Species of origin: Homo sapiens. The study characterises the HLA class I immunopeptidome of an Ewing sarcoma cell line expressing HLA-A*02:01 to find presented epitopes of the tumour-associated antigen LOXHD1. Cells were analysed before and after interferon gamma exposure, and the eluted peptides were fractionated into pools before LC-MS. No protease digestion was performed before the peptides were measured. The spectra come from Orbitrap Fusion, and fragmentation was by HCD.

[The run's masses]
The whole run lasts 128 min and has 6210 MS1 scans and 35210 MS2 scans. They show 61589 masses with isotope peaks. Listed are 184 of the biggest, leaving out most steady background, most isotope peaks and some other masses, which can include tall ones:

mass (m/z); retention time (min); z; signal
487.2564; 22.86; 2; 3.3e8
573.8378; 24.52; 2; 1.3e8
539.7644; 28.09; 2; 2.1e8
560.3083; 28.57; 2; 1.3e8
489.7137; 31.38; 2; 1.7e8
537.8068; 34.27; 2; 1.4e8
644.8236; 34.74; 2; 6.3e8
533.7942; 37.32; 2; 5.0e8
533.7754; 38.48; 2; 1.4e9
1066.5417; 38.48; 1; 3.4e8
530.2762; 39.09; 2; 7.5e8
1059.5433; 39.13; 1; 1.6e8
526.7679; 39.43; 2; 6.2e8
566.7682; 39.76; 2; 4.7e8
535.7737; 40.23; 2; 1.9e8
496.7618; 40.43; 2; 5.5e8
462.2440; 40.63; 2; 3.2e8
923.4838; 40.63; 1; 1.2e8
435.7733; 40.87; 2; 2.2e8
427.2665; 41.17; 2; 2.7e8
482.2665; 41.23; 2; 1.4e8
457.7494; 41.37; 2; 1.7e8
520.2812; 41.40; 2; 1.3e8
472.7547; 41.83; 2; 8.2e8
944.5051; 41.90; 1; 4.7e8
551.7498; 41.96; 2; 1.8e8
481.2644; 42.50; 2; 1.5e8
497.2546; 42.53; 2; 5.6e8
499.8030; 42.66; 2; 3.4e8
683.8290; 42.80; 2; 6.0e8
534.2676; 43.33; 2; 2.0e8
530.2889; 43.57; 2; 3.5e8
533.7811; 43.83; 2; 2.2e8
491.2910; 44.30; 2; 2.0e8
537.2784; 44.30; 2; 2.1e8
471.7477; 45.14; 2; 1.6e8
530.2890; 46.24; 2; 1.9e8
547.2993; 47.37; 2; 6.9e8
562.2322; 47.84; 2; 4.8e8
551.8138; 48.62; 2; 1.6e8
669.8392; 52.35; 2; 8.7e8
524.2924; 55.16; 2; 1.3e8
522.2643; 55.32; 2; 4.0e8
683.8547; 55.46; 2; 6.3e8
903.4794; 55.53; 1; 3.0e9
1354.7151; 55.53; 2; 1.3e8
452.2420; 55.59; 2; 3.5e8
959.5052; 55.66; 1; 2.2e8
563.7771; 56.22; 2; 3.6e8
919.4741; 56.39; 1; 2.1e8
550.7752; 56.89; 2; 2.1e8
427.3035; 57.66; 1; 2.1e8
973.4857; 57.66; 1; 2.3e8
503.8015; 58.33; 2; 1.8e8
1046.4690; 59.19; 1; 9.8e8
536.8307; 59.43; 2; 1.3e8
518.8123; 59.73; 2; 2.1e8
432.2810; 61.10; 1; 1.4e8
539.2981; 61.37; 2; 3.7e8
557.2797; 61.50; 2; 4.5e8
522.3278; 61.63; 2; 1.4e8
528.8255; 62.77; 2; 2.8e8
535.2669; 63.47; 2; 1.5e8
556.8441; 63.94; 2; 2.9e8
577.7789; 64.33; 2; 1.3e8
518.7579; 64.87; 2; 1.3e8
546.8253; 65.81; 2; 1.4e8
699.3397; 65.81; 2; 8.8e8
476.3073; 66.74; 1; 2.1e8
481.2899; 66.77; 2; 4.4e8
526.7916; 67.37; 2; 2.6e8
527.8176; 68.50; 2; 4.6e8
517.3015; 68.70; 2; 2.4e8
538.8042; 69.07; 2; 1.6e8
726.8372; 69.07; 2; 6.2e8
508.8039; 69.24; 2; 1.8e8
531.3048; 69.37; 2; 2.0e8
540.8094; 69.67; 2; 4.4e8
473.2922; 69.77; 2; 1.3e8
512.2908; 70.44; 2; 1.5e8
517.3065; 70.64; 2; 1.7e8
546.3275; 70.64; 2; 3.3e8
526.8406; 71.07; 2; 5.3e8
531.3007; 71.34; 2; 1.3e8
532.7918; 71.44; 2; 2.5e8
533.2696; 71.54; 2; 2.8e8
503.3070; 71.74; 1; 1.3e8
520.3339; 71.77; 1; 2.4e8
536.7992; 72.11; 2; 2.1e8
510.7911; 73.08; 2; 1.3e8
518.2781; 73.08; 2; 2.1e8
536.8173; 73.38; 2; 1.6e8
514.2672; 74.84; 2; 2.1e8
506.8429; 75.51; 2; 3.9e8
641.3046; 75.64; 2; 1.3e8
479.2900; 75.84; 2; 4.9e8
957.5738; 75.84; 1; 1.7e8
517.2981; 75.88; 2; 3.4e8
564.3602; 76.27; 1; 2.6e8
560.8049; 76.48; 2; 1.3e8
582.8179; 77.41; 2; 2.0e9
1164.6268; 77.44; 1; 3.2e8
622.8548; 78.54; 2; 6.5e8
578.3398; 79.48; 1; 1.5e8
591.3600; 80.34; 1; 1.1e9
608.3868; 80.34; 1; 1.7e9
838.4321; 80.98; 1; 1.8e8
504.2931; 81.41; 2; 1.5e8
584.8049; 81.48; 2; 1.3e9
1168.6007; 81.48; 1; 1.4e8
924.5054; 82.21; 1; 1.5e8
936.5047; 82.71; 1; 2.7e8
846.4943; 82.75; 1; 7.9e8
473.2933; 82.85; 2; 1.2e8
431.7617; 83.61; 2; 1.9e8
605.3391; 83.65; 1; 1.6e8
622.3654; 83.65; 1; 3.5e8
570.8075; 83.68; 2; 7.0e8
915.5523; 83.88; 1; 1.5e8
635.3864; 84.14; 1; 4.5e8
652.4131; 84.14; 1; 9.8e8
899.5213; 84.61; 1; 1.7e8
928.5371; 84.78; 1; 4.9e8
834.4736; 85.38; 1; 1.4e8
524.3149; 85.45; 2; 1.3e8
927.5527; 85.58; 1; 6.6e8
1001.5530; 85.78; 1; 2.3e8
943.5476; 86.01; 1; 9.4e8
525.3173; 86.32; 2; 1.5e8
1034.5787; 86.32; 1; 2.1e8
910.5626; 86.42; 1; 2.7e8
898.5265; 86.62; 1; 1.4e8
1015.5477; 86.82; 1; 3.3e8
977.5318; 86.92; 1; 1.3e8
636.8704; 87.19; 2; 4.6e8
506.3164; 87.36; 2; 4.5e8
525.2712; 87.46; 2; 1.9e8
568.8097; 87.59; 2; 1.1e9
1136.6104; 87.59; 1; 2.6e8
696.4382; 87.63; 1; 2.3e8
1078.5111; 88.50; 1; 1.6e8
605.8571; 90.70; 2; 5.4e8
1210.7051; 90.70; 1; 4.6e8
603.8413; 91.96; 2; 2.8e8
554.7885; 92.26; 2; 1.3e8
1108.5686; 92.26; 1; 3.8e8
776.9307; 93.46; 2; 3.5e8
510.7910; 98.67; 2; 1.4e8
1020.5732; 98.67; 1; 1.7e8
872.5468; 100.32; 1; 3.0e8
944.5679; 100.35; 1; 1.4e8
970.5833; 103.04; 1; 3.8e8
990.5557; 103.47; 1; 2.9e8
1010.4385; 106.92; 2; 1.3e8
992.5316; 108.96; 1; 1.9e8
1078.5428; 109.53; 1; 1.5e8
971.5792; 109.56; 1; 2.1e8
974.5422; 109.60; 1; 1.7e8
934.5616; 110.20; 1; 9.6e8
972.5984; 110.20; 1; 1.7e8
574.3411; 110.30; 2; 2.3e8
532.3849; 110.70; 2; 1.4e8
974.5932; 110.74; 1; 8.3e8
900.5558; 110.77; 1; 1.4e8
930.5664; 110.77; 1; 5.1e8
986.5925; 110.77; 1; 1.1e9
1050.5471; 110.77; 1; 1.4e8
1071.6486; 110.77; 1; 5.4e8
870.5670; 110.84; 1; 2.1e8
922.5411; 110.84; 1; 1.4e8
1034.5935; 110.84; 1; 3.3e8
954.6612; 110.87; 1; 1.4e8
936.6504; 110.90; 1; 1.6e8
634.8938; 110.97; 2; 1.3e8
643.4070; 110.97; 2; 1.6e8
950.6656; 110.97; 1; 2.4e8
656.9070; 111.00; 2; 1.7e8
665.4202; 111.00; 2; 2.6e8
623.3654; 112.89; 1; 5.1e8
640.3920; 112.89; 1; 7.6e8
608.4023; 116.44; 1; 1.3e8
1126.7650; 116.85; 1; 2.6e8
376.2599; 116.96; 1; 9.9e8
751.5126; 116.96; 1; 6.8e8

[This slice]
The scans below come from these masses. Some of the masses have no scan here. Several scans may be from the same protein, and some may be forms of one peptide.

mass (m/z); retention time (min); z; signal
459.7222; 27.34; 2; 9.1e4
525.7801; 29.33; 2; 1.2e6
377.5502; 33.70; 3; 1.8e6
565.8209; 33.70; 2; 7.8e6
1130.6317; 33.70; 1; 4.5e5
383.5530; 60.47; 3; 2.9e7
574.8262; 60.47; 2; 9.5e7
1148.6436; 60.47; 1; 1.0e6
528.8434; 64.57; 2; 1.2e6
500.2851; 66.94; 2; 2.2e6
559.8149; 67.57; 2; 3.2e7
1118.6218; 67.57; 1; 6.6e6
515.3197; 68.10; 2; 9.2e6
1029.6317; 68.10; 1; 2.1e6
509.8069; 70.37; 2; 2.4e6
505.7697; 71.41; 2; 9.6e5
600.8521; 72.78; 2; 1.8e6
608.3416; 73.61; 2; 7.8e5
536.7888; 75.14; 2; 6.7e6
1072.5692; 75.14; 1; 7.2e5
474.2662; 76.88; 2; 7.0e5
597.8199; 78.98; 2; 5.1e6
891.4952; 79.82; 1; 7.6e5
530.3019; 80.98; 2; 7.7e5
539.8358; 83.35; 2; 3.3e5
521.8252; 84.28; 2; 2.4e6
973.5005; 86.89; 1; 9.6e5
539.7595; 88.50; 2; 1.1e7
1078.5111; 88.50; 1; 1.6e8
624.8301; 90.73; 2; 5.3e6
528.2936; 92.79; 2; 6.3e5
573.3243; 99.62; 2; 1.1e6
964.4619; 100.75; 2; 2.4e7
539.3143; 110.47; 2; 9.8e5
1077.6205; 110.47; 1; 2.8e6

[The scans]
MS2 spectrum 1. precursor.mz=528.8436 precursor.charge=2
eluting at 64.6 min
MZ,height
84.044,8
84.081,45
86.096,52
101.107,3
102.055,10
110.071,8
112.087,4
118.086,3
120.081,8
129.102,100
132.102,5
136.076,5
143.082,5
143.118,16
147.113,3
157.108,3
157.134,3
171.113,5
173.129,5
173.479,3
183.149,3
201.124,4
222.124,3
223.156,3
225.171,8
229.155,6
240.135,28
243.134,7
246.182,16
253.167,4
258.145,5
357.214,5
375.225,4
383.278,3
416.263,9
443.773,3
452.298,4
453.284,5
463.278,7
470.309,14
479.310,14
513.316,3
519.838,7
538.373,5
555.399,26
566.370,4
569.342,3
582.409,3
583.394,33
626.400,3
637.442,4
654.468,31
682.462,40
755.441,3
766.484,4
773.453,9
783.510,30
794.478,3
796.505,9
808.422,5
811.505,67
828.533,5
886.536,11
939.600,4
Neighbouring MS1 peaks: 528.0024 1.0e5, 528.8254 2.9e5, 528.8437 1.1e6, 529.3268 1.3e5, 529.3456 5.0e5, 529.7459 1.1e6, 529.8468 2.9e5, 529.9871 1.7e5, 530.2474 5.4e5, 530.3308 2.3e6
Likeliest peptide: RLLSLVEKV (almost certain, 99%)
From: Ryanodine receptor 2 (RYR2, Q92736)
Fragment ions:
ion	m/z
b7	811.505
immonium L/I	86.096
immonium K-NH3	84.081
b6	682.462
b5	583.394
a6	654.468
a7	783.510
a5	555.399
y2	246.182
b4	470.309
immonium E	102.055
immonium E-H2O	84.044
prec-H2O++	519.838
y2-NH3	229.155
b4-NH3	453.284
y3-H2O	357.214
b4-H2O	452.298
b5-NH3	566.370
b8	939.600
immonium R-NH3	112.087
b2-NH3	253.167
y3	375.225
y1	118.086
b7-NH3	794.478
b3	383.278
immonium K	101.107

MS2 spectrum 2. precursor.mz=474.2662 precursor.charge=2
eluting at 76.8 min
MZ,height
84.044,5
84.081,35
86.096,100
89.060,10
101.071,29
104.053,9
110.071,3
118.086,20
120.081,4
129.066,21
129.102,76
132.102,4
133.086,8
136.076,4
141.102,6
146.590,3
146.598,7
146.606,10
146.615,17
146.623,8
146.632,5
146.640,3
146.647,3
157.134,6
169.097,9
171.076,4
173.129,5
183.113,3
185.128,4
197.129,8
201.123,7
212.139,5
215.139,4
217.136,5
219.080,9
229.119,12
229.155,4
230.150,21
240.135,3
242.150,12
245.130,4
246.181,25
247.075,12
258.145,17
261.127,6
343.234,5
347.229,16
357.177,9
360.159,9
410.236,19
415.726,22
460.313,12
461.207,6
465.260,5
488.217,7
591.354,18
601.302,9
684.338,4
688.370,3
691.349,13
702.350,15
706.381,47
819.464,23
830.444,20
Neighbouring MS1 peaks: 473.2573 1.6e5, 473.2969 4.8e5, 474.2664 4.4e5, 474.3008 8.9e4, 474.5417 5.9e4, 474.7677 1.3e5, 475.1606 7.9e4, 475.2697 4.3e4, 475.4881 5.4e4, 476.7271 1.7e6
Likeliest peptide: GALDMLTKV (almost certain, 99%)
From: L-xylulose reductase (DCXR, Q7Z4W1)
Fragment ions:
ion	m/z
immonium L/I	86.096
y6	706.381
immonium K-NH3	84.081
a2	101.071
y2	246.181
y7	819.464
b8++	415.726
int TK	230.150
b2	129.066
y1	118.086
b8	830.444
y7++	410.236
y5	591.354
y3	347.229
b7	702.350
b3	242.150
y4	460.313
int LD	229.119
int DM	247.075
int LDM	360.159
int DM-CO	219.080
b4	357.177
immonium M	104.053
b6	601.302
int LT-H2O	197.129
b5	488.217
int LD-CO	201.123
int AL-CO	157.134
int DMLT	461.207
int ML-CO	217.136
int TK-H2O	212.139
int LTK	343.234
prec-H2O++	465.260
int LT	215.139
int ML	245.130
y2-NH3	229.155
int AL	185.128
b7-H2O	684.338
y6-H2O	688.370

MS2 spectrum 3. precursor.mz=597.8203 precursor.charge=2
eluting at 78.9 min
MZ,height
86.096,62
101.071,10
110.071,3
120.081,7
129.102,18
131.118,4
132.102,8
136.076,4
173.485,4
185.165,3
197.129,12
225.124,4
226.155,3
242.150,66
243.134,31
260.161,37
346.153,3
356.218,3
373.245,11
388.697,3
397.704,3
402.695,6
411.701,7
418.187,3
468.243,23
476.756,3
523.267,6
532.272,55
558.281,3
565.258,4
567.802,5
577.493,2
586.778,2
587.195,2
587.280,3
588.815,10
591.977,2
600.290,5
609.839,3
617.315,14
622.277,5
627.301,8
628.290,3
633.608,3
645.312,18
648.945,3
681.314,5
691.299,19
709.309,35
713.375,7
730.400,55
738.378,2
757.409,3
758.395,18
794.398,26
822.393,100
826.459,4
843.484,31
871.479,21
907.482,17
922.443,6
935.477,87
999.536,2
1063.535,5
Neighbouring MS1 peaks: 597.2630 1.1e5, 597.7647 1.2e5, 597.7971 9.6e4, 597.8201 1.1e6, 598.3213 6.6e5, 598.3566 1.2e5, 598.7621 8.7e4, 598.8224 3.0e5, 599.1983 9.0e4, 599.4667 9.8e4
Likeliest peptide: RM(ox)GGFGSIIQL (almost certain, 99%)
From: tRNA (adenine(58)-N(1))-methyltransferase non-catalytic subunit TRM6 (TRMT6, Q9UJA5)
Fragment ions:
ion	m/z
b8	822.393
b9	935.477
y2-H2O	242.150
immonium L/I	86.096
b10++	532.272
y2	260.161
b7	709.309
y2-NH3	243.134
a8	794.398
b9++	468.243
b9-CH4SO	871.479
b7-H2O	691.299
b8-CH4SO	758.395
b7-CH4SO	645.312
a9	907.482
y3	373.245
prec-H2O++	588.815
immonium Q	101.071
y1	132.102
b8++	411.701
immonium F	120.081
b10-H2O++	523.267
b8-H2O++	402.695
b10	1063.535
b6	622.277
a7	681.314
b5	565.258
y3-NH3	356.218
b4	418.187
b7-H2O++	346.153
b6-CH4SO	558.281
b10-CH4SO	999.536

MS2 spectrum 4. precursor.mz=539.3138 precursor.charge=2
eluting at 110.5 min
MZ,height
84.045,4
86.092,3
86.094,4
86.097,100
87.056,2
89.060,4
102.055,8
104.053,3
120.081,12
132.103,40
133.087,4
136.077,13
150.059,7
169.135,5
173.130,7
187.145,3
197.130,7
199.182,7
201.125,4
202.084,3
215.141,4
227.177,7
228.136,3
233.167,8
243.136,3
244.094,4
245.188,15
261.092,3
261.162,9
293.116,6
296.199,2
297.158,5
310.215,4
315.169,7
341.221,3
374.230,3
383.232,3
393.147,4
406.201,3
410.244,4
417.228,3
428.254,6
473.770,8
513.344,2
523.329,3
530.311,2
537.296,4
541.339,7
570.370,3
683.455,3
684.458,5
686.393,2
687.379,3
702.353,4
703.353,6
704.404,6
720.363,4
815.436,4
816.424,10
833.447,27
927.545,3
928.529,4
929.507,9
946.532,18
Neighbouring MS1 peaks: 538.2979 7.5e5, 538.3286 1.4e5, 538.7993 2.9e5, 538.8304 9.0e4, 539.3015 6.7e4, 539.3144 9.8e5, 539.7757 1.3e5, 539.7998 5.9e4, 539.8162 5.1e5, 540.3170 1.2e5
Likeliest peptide: ILNSLYELL (almost certain, 98%)
From: Ryanodine receptor 2 (RYR2, Q92736)
Fragment ions:
ion	m/z
immonium L/I	86.097
y1	132.103
b7	833.447
b8	946.532
y2	245.188
immonium Y	136.077
b7-NH3	816.424
b8-NH3	929.507
immonium E	102.055
a2	199.182
int SL-CO	173.130
int LNS	315.169
b5	541.339
b2	227.177
int YE	293.116
b6	704.404
b4	428.254
int LNS-H2O	297.158
int EL-CO	215.141
y4	537.296
int SL	201.125
immonium E-H2O	84.045
b4-H2O	410.244
b8-H2O	928.529
b7-H2O	815.436
b5-H2O	523.329
int LYE	406.201
int LN	228.136
int EL	243.136
y3	374.230
int NS	202.084
b6-NH3	687.379
b3	341.221
a5	513.344
immonium N	87.056
prec-H2O++	530.311
b6-H2O	686.393
Likely interfering peptide: FLLPVINEM (2+, m/z 538.30): y1 150.059, b2 261.162, y3 393.147, b5 570.370, b6 683.455, y6 702.353

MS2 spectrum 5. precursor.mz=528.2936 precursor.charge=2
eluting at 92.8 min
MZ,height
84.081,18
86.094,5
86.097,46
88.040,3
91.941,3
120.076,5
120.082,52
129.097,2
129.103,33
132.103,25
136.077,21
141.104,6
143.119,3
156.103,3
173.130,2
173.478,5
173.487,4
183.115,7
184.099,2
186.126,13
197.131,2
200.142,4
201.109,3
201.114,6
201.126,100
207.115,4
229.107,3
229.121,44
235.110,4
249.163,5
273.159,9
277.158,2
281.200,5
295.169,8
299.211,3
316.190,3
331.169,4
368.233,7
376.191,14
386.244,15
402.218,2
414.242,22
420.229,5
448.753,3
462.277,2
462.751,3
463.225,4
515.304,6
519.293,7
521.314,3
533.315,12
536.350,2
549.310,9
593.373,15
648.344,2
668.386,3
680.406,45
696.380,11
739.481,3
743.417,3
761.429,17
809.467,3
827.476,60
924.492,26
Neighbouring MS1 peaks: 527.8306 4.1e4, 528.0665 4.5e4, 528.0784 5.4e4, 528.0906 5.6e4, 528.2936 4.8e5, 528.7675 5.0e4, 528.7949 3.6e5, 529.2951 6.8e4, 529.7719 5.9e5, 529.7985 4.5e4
Likeliest peptide: DLFSGKLYL (almost certain, 99%)
From: CD81 antigen (CD81, P60033)
Fragment ions:
ion	m/z
a2	201.126
y7	827.476
immonium F	120.082
immonium L/I	86.097
y6	680.406
b2	229.121
b8	924.492
y1	132.103
y7++	414.242
immonium Y	136.077
immonium K-NH3	84.081
b7	761.429
int SGKL	386.244
y5	593.373
b3	376.191
int GK	186.126
int SGK	273.159
y2	295.169
prec-H2O++	519.293
int FSGK	420.229
int FS-CO	207.115
int FS	235.110
b4	463.225
a1	88.040
int GKL	299.211
b8++	462.751
y7-H2O	809.467
b7-H2O	743.417
y2-H2O	277.158
y4	536.350
b6	648.344
int GKLY	462.277

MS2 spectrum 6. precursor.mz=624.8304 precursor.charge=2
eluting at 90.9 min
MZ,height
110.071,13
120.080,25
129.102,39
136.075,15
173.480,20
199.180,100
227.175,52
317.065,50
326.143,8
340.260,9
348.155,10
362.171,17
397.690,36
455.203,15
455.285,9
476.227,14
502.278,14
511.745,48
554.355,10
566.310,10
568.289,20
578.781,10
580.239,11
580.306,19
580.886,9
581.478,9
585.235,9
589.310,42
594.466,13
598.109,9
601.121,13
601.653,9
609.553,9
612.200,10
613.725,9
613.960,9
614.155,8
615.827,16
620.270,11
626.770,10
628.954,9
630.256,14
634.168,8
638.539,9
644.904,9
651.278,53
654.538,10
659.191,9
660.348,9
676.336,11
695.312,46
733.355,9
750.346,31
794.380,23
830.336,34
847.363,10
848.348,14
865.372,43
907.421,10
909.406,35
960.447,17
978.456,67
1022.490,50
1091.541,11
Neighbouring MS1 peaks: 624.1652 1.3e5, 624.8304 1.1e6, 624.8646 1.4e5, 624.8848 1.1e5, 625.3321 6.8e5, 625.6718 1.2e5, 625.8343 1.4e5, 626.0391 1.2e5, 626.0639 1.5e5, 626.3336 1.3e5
Likeliest peptide: none found

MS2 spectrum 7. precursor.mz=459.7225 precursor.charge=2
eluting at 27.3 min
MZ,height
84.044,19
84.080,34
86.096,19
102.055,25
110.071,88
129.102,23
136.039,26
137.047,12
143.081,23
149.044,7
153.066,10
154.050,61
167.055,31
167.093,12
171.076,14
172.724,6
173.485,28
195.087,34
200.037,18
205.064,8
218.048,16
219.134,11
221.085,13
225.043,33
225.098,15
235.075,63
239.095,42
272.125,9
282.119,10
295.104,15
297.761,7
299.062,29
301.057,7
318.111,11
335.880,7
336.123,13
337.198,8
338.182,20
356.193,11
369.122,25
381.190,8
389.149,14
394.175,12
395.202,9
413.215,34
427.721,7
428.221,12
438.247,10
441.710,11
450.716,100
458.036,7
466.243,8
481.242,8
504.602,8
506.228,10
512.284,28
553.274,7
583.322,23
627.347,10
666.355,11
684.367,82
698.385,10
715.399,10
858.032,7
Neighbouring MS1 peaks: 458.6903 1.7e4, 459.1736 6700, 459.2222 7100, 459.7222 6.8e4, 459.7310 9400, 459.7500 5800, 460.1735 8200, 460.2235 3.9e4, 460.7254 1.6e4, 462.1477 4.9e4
Likeliest peptide: SM(ox)TAVGHSI (almost certain, 99%)
From: Ectopic P granules protein 5 homolog (EPG5, Q9HCE0)
Fragment ions:
ion	m/z
prec-H2O++	450.716
immonium H	110.071
y7	684.367
b2	235.075
int GH	195.087
y4	413.215
y5	512.284
y6	583.322
y3-H2O	338.182
immonium L/I	86.096
int HS	225.098
b4-H2O	389.149
b2-CH4SO	171.076
b3	336.123
b8++	394.175
int GH-CO	167.093
b3-H2O	318.111
y2	219.134
y3	356.193
y7-H2O	666.355
int GHS	282.119
b5	506.228
b3-CH4SO	272.125
y4-H2O	395.202
int VGHS	381.190
prec-CH4SO++	427.721

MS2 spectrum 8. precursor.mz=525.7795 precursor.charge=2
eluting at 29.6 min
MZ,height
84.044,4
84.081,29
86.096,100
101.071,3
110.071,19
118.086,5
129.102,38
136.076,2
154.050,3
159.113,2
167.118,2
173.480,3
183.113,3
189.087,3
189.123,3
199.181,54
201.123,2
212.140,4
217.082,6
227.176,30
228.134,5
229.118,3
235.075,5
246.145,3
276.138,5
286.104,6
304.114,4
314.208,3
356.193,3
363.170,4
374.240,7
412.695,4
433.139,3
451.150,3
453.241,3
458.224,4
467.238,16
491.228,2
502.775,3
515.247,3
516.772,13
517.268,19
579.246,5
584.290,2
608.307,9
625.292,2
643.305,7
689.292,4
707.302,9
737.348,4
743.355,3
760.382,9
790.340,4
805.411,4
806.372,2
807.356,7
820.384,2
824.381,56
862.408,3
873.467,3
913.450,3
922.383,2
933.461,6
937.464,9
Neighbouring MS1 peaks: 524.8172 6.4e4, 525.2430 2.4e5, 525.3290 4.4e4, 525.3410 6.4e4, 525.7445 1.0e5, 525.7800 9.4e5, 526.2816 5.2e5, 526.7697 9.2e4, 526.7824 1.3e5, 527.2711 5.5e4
Likeliest peptide: ILSESM(ox)KQV (almost certain, 99%)
From: Ectopic P granules protein 5 homolog (EPG5, Q9HCE0)
Fragment ions:
ion	m/z
immonium L/I	86.096
y7	824.381
a2	199.181
b2	227.176
immonium K-NH3	84.081
prec-NH3++	517.268
b8++	467.238
prec-H2O++	516.772
y5	608.307
y7-CH4SO	760.382
y8	937.464
y3	374.240
y7-NH3	807.356
int SE	217.082
int SES-H2O	286.104
y1	118.086
int M(ox)K	276.138
y2-H2O	228.134
int SM(ox)	235.075
immonium E-H2O	84.044
b7	805.411
int SM(ox)K	363.170
y6	737.348
int SES	304.114
y7++	412.695
immonium Q	101.071
int SE-CO	189.087
y2	246.145
y2-NH3	229.118
int SESM(ox)	451.150
b3	314.208
y8-CH4SO	873.467
int LS-H2O	183.113
y7-H2O	806.372
int LS	201.123
int SM(ox)KQ	491.228

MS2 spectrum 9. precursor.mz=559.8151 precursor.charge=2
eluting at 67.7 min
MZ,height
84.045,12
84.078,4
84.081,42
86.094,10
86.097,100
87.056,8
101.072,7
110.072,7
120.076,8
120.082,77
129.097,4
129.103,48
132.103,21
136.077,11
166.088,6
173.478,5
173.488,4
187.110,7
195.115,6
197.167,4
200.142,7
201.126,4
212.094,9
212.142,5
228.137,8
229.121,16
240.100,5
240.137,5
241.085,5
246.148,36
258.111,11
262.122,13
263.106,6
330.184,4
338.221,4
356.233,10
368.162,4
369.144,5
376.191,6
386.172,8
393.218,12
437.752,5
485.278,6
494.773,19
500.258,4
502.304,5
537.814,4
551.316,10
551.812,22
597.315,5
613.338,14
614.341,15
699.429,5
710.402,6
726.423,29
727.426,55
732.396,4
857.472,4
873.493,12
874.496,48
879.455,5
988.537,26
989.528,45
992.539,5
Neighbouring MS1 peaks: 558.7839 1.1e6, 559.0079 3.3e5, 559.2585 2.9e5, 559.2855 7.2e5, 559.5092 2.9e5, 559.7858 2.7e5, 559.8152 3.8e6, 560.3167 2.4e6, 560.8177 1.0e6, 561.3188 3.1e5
Likeliest peptide: KVQEQIFNL (highly likely, 95%) / KLQDQIFNL (less likely, 5%)
Different peptides fit this precursor.
From: Protein Jade-1 (JADE1, Q6IE81)
Fragment ions (top candidate):
ion	m/z
immonium L/I	86.097
immonium F	120.082
immonium K-NH3	84.081
y2	246.148
b6	726.423
y1	132.103
y2-NH3	229.121
b5	613.338
b7	873.493
y3	393.218
immonium E-H2O	84.045
b3	356.233
immonium N	87.056
int QEQ	386.172
y2-H2O	228.137
immonium Q	101.072
b4	485.278
y3-NH3	376.191
int QEQ-H2O	368.162
b3-H2O	338.221

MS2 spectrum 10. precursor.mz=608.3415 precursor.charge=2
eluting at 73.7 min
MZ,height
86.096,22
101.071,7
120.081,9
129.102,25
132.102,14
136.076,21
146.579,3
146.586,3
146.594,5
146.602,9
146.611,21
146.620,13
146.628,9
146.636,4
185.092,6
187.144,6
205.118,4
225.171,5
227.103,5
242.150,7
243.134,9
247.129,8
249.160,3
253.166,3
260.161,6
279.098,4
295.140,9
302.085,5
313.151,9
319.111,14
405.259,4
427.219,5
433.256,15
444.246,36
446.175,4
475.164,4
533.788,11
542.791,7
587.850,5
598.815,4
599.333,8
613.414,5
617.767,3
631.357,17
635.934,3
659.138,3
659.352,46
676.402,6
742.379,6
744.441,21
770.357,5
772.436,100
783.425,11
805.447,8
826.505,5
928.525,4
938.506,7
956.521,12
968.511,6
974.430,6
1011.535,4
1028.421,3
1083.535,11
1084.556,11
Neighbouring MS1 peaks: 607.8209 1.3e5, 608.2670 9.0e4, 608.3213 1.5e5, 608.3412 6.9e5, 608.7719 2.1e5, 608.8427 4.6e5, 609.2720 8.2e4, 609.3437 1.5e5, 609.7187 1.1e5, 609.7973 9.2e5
Likeliest peptide: RLYPELPSQL (almost certain, 99%)
From: Ectopic P granules protein 5 homolog (EPG5, Q9HCE0)
Fragment ions:
ion	m/z
b6	772.436
b5	659.352
y4	444.246
immonium L/I	86.096
immonium Y	136.076
a6	744.441
a5	631.357
b3	433.256
y1	132.102
b8	956.521
y7	783.425
b9-H2O++	533.788
int PSQ	313.151
int PSQ-H2O	295.140
y2-NH3	243.134
prec-H2O++	599.333
y2-H2O	242.150
b9++	542.791
immonium Q	101.071
b8-H2O	938.506
y2	260.161
int PS	185.092
y4-NH3	427.219
int PE	227.103
a3	405.259
a8	928.525
b2-NH3	253.166
Likely interfering peptide: KLYTGLEYDL (2+, m/z 607.82): y2 247.129, b6 676.402, b7 805.447, b8 968.511, b9 1083.535

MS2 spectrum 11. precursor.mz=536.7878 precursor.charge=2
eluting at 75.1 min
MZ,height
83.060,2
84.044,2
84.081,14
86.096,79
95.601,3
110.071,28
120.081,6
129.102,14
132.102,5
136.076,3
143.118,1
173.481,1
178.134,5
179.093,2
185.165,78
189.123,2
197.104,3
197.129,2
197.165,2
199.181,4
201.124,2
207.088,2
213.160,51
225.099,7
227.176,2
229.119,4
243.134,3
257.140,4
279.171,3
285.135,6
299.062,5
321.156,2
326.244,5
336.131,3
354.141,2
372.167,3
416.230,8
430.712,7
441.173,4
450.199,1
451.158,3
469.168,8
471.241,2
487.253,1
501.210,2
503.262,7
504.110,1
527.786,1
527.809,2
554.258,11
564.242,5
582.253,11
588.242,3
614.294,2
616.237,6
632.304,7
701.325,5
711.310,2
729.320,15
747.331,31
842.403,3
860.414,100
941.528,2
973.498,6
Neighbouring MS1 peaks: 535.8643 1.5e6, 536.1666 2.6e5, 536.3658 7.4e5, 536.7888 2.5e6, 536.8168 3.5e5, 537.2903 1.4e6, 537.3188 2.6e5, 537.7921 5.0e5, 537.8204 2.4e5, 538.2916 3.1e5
Likeliest peptide: VIIDESHFL (almost certain, 99%)
From: SWI/SNF-related matrix-associated actin-dependent regulator of chromatin subfamily A-like protein 1 (SMARCAL1, Q9NZC9)
Fragment ions:
ion	m/z
y7	860.414
immonium L/I	86.096
a2	185.165
b2	213.160
y6	747.331
immonium H	110.071
y6-H2O	729.320
int DESH	469.168
y3	416.230
y7++	430.712
int SH	225.099
y5	632.304
y4	503.262
y8	973.498
int HF	285.135
immonium F	120.081
b3	326.244
y1	132.102
int II-CO	199.181
int HF-CO	257.140
int ID	229.119
y7-H2O	842.403
int SHF	372.167
int ESH-H2O	336.131
int SH-CO	197.104
y2	279.171
int ESH	354.141
immonium E-H2O	84.044
int ID-CO	201.124
y5-H2O	614.294
int ESHF	501.210
int SH-H2O	207.088
b8++	471.241
int II	227.176
y8++	487.253
prec-H2O++	527.786

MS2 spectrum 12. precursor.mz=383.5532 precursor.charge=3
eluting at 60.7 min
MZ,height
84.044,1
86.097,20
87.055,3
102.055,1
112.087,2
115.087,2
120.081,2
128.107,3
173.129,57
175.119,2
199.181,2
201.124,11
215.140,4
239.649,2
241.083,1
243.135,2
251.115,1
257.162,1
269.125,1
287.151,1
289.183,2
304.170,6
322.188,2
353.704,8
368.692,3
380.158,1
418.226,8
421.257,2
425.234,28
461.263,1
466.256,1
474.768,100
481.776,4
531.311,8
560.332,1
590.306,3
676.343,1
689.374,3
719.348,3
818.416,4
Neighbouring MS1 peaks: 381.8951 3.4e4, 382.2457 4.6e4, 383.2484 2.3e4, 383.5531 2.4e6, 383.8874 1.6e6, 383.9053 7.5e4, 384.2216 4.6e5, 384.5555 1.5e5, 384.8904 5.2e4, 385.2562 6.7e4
Likeliest peptide: SLLEERFRV (almost certain, 99%)
From: DNA-directed RNA polymerase II subunit RPB11-a (POLR2J, P52435)
Fragment ions:
ion	m/z
y7++	474.768
a2	173.129
immonium L/I	86.097
b2	201.124
y6++	418.226
y8++	531.311
y5++	353.704
y6-NH3	818.416
int LE-CO	215.140
y5-NH3	689.374
immonium F	120.081
int LE	243.135
y3	421.257
immonium R-NH3	112.087
y4++	289.183
immonium E	102.055
immonium E-H2O	84.044
y7-NH3++	466.256
y4-NH3	560.332
y2-NH3	257.162

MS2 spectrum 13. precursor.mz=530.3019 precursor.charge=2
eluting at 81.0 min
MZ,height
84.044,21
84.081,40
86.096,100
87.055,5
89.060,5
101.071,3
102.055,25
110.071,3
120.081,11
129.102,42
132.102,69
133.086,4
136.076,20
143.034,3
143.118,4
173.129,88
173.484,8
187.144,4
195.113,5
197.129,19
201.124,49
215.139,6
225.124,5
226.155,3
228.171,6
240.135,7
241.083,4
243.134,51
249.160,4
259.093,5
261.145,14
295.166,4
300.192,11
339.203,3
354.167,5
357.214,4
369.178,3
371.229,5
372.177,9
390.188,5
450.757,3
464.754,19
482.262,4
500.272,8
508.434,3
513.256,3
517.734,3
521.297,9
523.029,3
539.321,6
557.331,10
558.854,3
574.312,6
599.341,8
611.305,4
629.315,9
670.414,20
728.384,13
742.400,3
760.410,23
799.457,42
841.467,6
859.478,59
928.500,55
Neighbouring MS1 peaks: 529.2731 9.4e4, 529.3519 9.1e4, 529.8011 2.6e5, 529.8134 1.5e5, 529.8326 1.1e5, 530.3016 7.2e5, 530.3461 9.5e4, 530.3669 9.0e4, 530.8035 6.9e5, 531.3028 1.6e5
Likeliest peptide: SLVKELEEL (almost certain, 99%)
From: Selenoprotein N (SELENON, Q9NZV5)
Fragment ions:
ion	m/z
immonium L/I	86.096
a2	173.129
y1	132.102
y7	859.478
b8	928.500
y2-H2O	243.134
b2	201.124
b7	799.457
immonium K-NH3	84.081
immonium E	102.055
y6	760.410
immonium E-H2O	84.044
b6	670.414
b8++	464.754
y2	261.145
b3	300.192
b5	557.331
y3-H2O	372.177
prec-H2O++	521.297
int KELE	500.272
y7-H2O	841.467
int VK	228.171
b5-H2O	539.321
y3	390.188
int KEL	371.229
int EE	259.093
int EE-H2O	241.083
int VKE	357.214
y6-H2O	742.400
int VKE-H2O	339.203

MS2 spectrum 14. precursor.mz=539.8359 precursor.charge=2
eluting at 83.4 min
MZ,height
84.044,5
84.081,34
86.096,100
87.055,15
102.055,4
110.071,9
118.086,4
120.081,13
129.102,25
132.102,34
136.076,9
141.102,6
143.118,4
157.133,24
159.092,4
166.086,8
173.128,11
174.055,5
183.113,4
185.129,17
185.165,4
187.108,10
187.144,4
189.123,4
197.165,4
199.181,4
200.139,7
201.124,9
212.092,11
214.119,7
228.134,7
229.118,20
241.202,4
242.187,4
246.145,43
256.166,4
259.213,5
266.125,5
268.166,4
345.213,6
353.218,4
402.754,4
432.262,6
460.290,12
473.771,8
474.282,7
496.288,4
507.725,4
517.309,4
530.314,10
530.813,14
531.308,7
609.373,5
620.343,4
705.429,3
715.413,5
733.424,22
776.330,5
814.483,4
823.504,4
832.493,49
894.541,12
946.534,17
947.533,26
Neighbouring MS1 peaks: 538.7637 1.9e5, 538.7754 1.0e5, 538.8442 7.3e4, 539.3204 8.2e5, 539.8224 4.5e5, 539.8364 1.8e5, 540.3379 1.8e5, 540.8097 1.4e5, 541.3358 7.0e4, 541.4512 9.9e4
Likeliest peptide: ALATLIHQVL (almost certain, 99%)
From: COP9 signalosome complex subunit 7a (COPS7A, Q9UBW8)
Fragment ions:
ion	m/z
immonium L/I	86.096
y1	132.102
a2	157.133
b2	185.129
y8	894.541
immonium H	110.071
b9++	474.282
y5	609.373
immonium Q-NH3	84.044
y4	496.288
b3	256.166
y6-NH3++	353.218
y7	823.504
y6-NH3	705.429

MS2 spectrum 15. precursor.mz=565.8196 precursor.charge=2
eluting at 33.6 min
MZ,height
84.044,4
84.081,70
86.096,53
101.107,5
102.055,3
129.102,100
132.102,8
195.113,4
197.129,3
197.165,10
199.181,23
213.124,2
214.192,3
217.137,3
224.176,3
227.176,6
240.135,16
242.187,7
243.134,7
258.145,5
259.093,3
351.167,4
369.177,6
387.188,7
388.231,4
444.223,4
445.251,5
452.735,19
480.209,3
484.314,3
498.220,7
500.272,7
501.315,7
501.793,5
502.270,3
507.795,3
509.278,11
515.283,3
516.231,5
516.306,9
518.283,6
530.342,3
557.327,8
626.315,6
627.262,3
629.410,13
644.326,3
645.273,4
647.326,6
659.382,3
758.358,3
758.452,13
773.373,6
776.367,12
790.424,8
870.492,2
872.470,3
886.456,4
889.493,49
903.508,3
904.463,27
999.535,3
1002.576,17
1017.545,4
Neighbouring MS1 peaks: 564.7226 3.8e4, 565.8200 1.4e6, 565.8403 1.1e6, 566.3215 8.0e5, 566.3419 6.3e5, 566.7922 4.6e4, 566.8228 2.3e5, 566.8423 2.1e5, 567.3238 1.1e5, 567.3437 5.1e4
Likeliest peptide: LLKEEKEEL (almost certain, 99%)
From: E3 ubiquitin-protein ligase BRE1A (RNF20, Q5VTR2)
Fragment ions:
ion	m/z
immonium K-NH3	84.081
immonium L/I	86.096
y7	904.463
a2	199.181
y7++	452.735
y6	776.367
y8++	509.278
y1	132.102
y2-H2O	243.134
int KEE	387.188
b8++	500.272
y4	518.283
int KEE-H2O	369.177
b2	227.176
y5	647.326
immonium K	101.107
int EEKE	516.231
y8	1017.545
y7-NH3++	444.223
y7-H2O	886.456
immonium E-H2O	84.044
int KEEK	515.283
y6-H2O	758.358
immonium E	102.055
b8	999.535
b4	484.314
b7	870.492
Likely interfering peptide: KIMEKIRNV (2+, m/z 565.84): b2 242.187, y3 388.231, y4 501.315, b4 502.270, y5 629.410, y6 758.452, y7 889.493, y8 1002.576

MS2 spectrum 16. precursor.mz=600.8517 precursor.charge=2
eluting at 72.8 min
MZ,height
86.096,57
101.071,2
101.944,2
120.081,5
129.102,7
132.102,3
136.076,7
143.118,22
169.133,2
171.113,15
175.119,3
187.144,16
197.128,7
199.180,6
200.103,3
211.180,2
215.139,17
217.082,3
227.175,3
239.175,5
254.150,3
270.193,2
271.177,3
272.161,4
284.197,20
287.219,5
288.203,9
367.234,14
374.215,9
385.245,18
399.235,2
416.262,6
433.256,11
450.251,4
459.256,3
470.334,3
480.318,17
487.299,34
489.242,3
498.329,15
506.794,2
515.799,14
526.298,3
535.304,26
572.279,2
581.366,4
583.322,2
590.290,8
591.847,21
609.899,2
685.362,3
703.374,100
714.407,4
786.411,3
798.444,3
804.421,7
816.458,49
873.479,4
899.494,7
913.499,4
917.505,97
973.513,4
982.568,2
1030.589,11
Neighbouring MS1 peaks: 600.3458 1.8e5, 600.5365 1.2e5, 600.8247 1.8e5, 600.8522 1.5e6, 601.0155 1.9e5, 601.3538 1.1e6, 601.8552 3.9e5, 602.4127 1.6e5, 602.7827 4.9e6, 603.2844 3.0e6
Likeliest peptide: GLITLTDAQRL (almost certain, 99%)
From: Ski-like protein (SKIL, P12757)
Fragment ions:
ion	m/z
y6	703.374
y8	917.505
immonium L/I	86.096
y7	816.458
y4	487.299
b10++	535.304
a2	143.118
prec-H2O++	591.847
b3	284.197
b4	385.245
int IT	215.139
b5-H2O	480.318
int IT-CO	187.144
b5	498.329
b2	171.113
y9++	515.799
b4-H2O	367.234
y9	1030.589
y2	288.203
int IT-H2O	197.128
y8-H2O	899.494
y3	416.262
int LI-CO	199.180
b9	913.499
b7	714.407
b6-H2O	581.366
y8-H2O++	450.251
y1	132.102
y6-H2O	685.362
y2-NH3	271.177
b10-H2O++	526.298
int AQ	200.103
int LI	227.175
int TD	217.082
a5	470.334
y8++	459.256
y7-H2O	798.444
y9-H2O++	506.794
immonium Q	101.071
y3-NH3	399.235
y2-H2O	270.193

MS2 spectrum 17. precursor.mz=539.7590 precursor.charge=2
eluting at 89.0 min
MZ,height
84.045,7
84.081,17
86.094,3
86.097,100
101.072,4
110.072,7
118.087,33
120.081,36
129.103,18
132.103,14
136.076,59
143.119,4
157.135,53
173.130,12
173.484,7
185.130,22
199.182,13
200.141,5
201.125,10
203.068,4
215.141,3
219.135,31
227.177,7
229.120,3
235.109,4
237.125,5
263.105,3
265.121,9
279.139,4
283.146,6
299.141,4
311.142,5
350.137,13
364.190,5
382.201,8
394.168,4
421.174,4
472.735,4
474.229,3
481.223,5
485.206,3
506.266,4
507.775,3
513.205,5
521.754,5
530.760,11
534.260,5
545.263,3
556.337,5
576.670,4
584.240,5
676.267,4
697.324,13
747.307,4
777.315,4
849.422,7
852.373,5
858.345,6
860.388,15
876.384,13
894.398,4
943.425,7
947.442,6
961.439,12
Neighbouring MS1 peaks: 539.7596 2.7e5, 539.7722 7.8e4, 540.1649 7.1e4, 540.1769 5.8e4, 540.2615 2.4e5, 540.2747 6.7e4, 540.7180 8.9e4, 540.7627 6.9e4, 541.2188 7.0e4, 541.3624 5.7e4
Likeliest peptide: AISDFYYTV (almost certain, 99%)
From: Selenoprotein N (SELENON, Q9NZV5)
Fragment ions:
ion	m/z
immonium L/I	86.097
immonium Y	136.076
a2	157.135
immonium F	120.081
y1	118.087
y2	219.135
b2	185.130
b7	860.388
int SDF	350.137
b6	697.324
y7-H2O	876.384
b8	961.439
prec-H2O++	530.760
y2-H2O	201.125
int YT	265.121
y3	382.201
b8-H2O	943.425
int FY-CO	283.146
y3-H2O	364.190
b5	534.260
int SDFY	513.205
int FY	311.142
int YT-CO	237.125
int DF-CO	235.109
y7	894.398
int SD	203.068
a5	506.266
y4	545.263
int DF	263.105

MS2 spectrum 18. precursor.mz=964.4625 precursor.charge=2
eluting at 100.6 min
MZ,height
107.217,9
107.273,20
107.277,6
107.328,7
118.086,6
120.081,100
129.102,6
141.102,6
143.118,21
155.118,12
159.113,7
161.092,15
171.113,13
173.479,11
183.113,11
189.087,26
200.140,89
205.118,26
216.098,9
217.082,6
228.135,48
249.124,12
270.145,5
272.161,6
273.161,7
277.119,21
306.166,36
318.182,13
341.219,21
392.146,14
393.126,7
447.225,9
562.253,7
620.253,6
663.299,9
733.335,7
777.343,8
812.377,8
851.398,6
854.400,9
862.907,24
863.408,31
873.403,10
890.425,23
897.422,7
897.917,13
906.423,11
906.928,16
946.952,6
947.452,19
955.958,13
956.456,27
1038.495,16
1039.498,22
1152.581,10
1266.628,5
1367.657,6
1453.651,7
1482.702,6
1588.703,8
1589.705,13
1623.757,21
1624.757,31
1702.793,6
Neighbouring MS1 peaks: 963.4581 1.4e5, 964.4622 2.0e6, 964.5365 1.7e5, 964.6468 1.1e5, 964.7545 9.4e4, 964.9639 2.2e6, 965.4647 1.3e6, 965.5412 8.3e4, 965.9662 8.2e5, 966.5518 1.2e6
Likeliest peptide: no reliable match

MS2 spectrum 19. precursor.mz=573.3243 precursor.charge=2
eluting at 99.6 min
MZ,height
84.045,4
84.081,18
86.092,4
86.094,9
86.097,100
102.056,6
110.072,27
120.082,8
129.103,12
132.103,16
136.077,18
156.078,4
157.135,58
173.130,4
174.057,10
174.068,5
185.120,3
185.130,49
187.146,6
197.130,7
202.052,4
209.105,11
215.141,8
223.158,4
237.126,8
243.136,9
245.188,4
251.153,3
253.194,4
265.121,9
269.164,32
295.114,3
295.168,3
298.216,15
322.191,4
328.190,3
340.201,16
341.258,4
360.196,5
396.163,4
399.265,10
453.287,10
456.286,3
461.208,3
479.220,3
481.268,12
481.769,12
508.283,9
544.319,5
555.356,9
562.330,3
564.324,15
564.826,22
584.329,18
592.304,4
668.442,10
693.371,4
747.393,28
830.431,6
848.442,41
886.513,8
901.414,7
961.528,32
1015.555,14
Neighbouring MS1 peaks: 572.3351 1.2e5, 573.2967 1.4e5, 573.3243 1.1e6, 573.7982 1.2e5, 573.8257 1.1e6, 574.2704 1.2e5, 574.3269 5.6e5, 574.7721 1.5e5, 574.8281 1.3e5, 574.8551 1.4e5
Likeliest peptide: ALLTYMIAHI (almost certain, 99%)
From: Thymidylate synthase (TYMS, P04818)
Fragment ions:
ion	m/z
immonium L/I	86.097
a2	157.135
b2	185.130
y7	848.442
y8	961.528
y2	269.164
y6	747.393
immonium H	110.072
y5	584.329
immonium Y	136.077
y1	132.103
y3	340.201
b3	298.216
prec-H2O++	564.324
y8++ isotope	481.769
y8++	481.268
int AH	209.105
b4	399.265
y4	453.287
int TY	265.121
int TY-CO	237.126
int LT	215.141
int LT-H2O	197.130
int LT-CO	187.146
y7-H2O	830.431
b5-H2O	544.319
int TYM	396.163
y3-H2O	322.191
b6	693.371
b5	562.330
int YM	295.114
y2-H2O	251.153

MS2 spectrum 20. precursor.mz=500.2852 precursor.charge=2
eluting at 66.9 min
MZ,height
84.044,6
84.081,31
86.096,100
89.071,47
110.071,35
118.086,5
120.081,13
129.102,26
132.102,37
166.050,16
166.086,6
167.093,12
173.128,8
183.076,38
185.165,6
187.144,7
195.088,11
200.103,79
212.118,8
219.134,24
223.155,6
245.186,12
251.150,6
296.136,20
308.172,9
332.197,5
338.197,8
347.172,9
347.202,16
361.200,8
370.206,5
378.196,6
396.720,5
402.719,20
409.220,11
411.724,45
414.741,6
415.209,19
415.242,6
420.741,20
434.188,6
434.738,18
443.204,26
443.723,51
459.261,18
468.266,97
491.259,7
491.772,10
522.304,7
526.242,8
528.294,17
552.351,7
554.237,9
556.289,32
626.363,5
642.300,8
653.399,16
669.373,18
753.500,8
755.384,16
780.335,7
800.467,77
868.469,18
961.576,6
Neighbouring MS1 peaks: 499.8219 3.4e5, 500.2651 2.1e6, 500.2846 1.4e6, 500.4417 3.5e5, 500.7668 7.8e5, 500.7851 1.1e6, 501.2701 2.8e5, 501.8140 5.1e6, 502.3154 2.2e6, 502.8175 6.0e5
Likeliest peptide: AQFTGHIIL (almost certain, 99%)
From: Selenoprotein N (SELENON, Q9NZV5)
Fragment ions:
ion	m/z
immonium L/I	86.096
b2	200.103
y7	800.467
b2-NH3	183.076
y1	132.102
immonium H	110.071
int FTGH	443.204
int TGH	296.136
b8	868.469
b8++	434.738
b7	755.384
y6	653.399
immonium F	120.081
y2	245.186
int TGHI	409.220
prec-NH3++	491.772
int GHI	308.172
b3	347.172
b6	642.300
y5	552.351
immonium Q-NH3	84.044
b7++	378.196

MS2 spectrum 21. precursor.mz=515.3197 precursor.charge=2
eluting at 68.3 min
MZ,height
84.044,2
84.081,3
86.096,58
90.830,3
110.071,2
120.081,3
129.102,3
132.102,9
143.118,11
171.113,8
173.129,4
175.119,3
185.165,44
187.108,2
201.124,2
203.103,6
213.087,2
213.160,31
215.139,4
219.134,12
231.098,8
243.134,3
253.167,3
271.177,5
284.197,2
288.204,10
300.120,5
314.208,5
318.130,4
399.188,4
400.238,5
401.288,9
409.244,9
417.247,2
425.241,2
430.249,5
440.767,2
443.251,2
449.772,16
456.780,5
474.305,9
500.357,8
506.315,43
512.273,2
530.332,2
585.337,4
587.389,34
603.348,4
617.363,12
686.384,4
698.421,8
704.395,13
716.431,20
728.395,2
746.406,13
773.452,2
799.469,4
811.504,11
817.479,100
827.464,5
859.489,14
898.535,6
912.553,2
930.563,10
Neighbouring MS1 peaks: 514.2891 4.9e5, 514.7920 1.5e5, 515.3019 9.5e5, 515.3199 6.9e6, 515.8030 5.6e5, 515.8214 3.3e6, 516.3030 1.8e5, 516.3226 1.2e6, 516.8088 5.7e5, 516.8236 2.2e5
Likeliest peptide: VLTESVIRI (almost certain, 99%)
From: Ectopic P granules protein 5 homolog (EPG5, Q9HCE0)
Fragment ions:
ion	m/z
y7	817.479
immonium L/I	86.096
a2	185.165
prec-H2O++	506.315
y5	587.389
b2	213.160
y6	716.431
b8++	449.772
y2	288.204
y8	930.563
y7++	409.244
y1	132.102
y3	401.288
y6-H2O	698.421
int TE	231.098
y4	500.357
int TE-CO	203.103
b8	898.535
b3	314.208
y2-NH3	271.177
int TES-H2O	300.120
y8-H2O++	456.780
y7-H2O++	400.238
int LT	215.139
int TES	318.130
y7-H2O	799.469
b5-H2O	512.273
b4	443.251
b8-H2O++	440.767
int SV	187.108
immonium E-H2O	84.044
b4-H2O	425.241
int TE-H2O	213.087
y8-H2O	912.553

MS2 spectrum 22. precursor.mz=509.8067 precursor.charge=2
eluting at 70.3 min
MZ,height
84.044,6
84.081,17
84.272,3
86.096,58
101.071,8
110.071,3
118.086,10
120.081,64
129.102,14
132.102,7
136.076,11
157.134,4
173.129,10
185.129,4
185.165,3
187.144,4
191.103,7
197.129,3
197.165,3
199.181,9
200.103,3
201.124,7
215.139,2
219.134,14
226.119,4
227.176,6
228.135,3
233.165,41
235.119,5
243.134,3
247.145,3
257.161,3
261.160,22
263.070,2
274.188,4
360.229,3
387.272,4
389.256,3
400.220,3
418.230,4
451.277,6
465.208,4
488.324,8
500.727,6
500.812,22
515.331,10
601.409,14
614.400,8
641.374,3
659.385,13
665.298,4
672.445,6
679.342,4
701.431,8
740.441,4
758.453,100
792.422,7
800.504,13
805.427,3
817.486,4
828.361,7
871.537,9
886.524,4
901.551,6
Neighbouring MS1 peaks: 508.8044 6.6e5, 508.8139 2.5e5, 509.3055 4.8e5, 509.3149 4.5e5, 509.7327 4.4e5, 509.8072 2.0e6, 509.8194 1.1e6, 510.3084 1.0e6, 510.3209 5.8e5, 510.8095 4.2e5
Likeliest peptide: FLGSVQIRV (almost certain, 99%)
From: Lipoxygenase homology domain-containing protein 1 (LOXHD1, Q8IVV2)
Fragment ions:
ion	m/z
y7	758.453
immonium F	120.081
immonium L/I	86.096
a2	233.165
b2	261.160
y1	118.086
y4	515.331
y8	871.537
y6	701.431
y5	614.400
immonium Q	101.071
immonium Q-NH3	84.044
y3	387.272
y2	274.188
y7-H2O	740.441
int VQ	228.135
y2-NH3	257.161

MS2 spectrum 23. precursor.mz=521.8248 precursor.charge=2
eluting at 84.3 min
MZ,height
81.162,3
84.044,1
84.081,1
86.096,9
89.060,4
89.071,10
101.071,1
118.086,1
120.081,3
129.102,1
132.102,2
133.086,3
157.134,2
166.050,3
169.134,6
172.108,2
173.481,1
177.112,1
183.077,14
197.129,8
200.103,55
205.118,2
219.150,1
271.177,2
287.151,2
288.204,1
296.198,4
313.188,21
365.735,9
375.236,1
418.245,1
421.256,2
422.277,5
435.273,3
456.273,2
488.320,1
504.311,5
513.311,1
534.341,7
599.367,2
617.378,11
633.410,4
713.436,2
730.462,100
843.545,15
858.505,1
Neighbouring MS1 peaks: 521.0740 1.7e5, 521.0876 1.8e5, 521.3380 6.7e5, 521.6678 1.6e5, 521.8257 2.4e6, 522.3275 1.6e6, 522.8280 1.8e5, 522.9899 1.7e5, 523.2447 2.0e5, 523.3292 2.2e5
Likeliest peptide: AQIPVVFRL (almost certain, 99%)
From: Evolutionarily conserved signaling intermediate in Toll pathway, mitochondrial (ECSIT, Q9BQ95)
Fragment ions:
ion	m/z
y6	730.462
b2	200.103
b3	313.188
y7	843.545
b2-NH3	183.077
immonium L/I	86.096
y6++	365.735
int PV	197.129
y4	534.341
int PV-CO	169.134
y7++	422.277
y5	633.410
int PVV	296.198
y3	435.273
immonium F	120.081
y2-NH3	271.177
y6-NH3	713.436
a2	172.108
b8++	456.273
int PVVFR	599.367
y1	132.102
immonium Q-NH3	84.044
y3-NH3	418.245
y2	288.204
immonium Q	101.071
prec-NH3++	513.311

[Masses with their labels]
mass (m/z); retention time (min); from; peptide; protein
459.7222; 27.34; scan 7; SM(ox)TAVGHSI; EPG5
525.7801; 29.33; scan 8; ILSESM(ox)KQV; EPG5
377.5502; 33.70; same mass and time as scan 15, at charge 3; LLKEEKEEL; RNF20
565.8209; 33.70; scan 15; LLKEEKEEL; RNF20
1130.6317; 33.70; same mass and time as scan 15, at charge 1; LLKEEKEEL; RNF20
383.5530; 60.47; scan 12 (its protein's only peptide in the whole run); SLLEERFRV; POLR2J (rests on one peptide)
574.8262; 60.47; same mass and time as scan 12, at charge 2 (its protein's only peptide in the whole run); SLLEERFRV; POLR2J (rests on one peptide)
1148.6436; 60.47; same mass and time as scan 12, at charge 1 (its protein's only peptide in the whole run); SLLEERFRV; POLR2J (rests on one peptide)
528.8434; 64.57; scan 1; RLLSLVEKV; RYR2
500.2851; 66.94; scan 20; AQFTGHIIL; SELENON
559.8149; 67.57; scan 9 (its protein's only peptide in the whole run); KVQEQIFNL; JADE1 (rests on one peptide)
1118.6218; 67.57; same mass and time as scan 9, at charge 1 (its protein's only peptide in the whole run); KVQEQIFNL; JADE1 (rests on one peptide)
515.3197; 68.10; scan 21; VLTESVIRI; EPG5
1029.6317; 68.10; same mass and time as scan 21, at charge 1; VLTESVIRI; EPG5
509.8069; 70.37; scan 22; FLGSVQIRV; LOXHD1
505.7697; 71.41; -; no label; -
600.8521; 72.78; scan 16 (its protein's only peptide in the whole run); GLITLTDAQRL; SKIL (rests on one peptide)
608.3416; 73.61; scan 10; RLYPELPSQL; EPG5
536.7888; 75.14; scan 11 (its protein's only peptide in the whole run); VIIDESHFL; SMARCAL1 (rests on one peptide)
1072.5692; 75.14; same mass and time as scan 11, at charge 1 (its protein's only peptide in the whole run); VIIDESHFL; SMARCAL1 (rests on one peptide)
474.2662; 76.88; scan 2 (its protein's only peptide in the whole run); GALDMLTKV; DCXR (rests on one peptide)
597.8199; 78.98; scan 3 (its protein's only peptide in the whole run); RM(ox)GGFGSIIQL; TRMT6 (rests on one peptide)
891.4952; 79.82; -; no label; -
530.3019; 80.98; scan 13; SLVKELEEL; SELENON
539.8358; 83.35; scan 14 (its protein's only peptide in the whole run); ALATLIHQVL; COPS7A (rests on one peptide)
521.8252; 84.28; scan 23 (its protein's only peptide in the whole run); AQIPVVFRL; ECSIT (rests on one peptide)
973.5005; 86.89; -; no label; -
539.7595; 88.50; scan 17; AISDFYYTV; SELENON
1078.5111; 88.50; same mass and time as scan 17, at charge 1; AISDFYYTV; SELENON
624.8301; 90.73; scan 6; no label; -
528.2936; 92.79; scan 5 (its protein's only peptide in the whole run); DLFSGKLYL; CD81 (rests on one peptide)
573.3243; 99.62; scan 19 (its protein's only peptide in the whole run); ALLTYMIAHI; TYMS (rests on one peptide)
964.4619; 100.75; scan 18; no label; -
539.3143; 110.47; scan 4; ILNSLYELL; RYR2
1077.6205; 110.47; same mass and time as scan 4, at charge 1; ILNSLYELL; RYR2

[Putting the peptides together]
- Scans 1 and 4: 2 peptides of Ryanodine receptor 2 (RYR2, Q92736). These scans cover residues 529-537 and 2028-2036 of its 4967 residues.
- Scans 7, 8, 10 and 21: 4 peptides of Ectopic P granules protein 5 homolog (EPG5, Q9HCE0). These scans cover residues 241-250, 939-947, 1026-1034 and 2438-2446 of its 2579 residues.
- Scans 13, 17 and 20: 3 peptides of Selenoprotein N (SELENON, Q9NZV5). These scans cover residues 280-288, 311-319 and 491-499 of its 590 residues.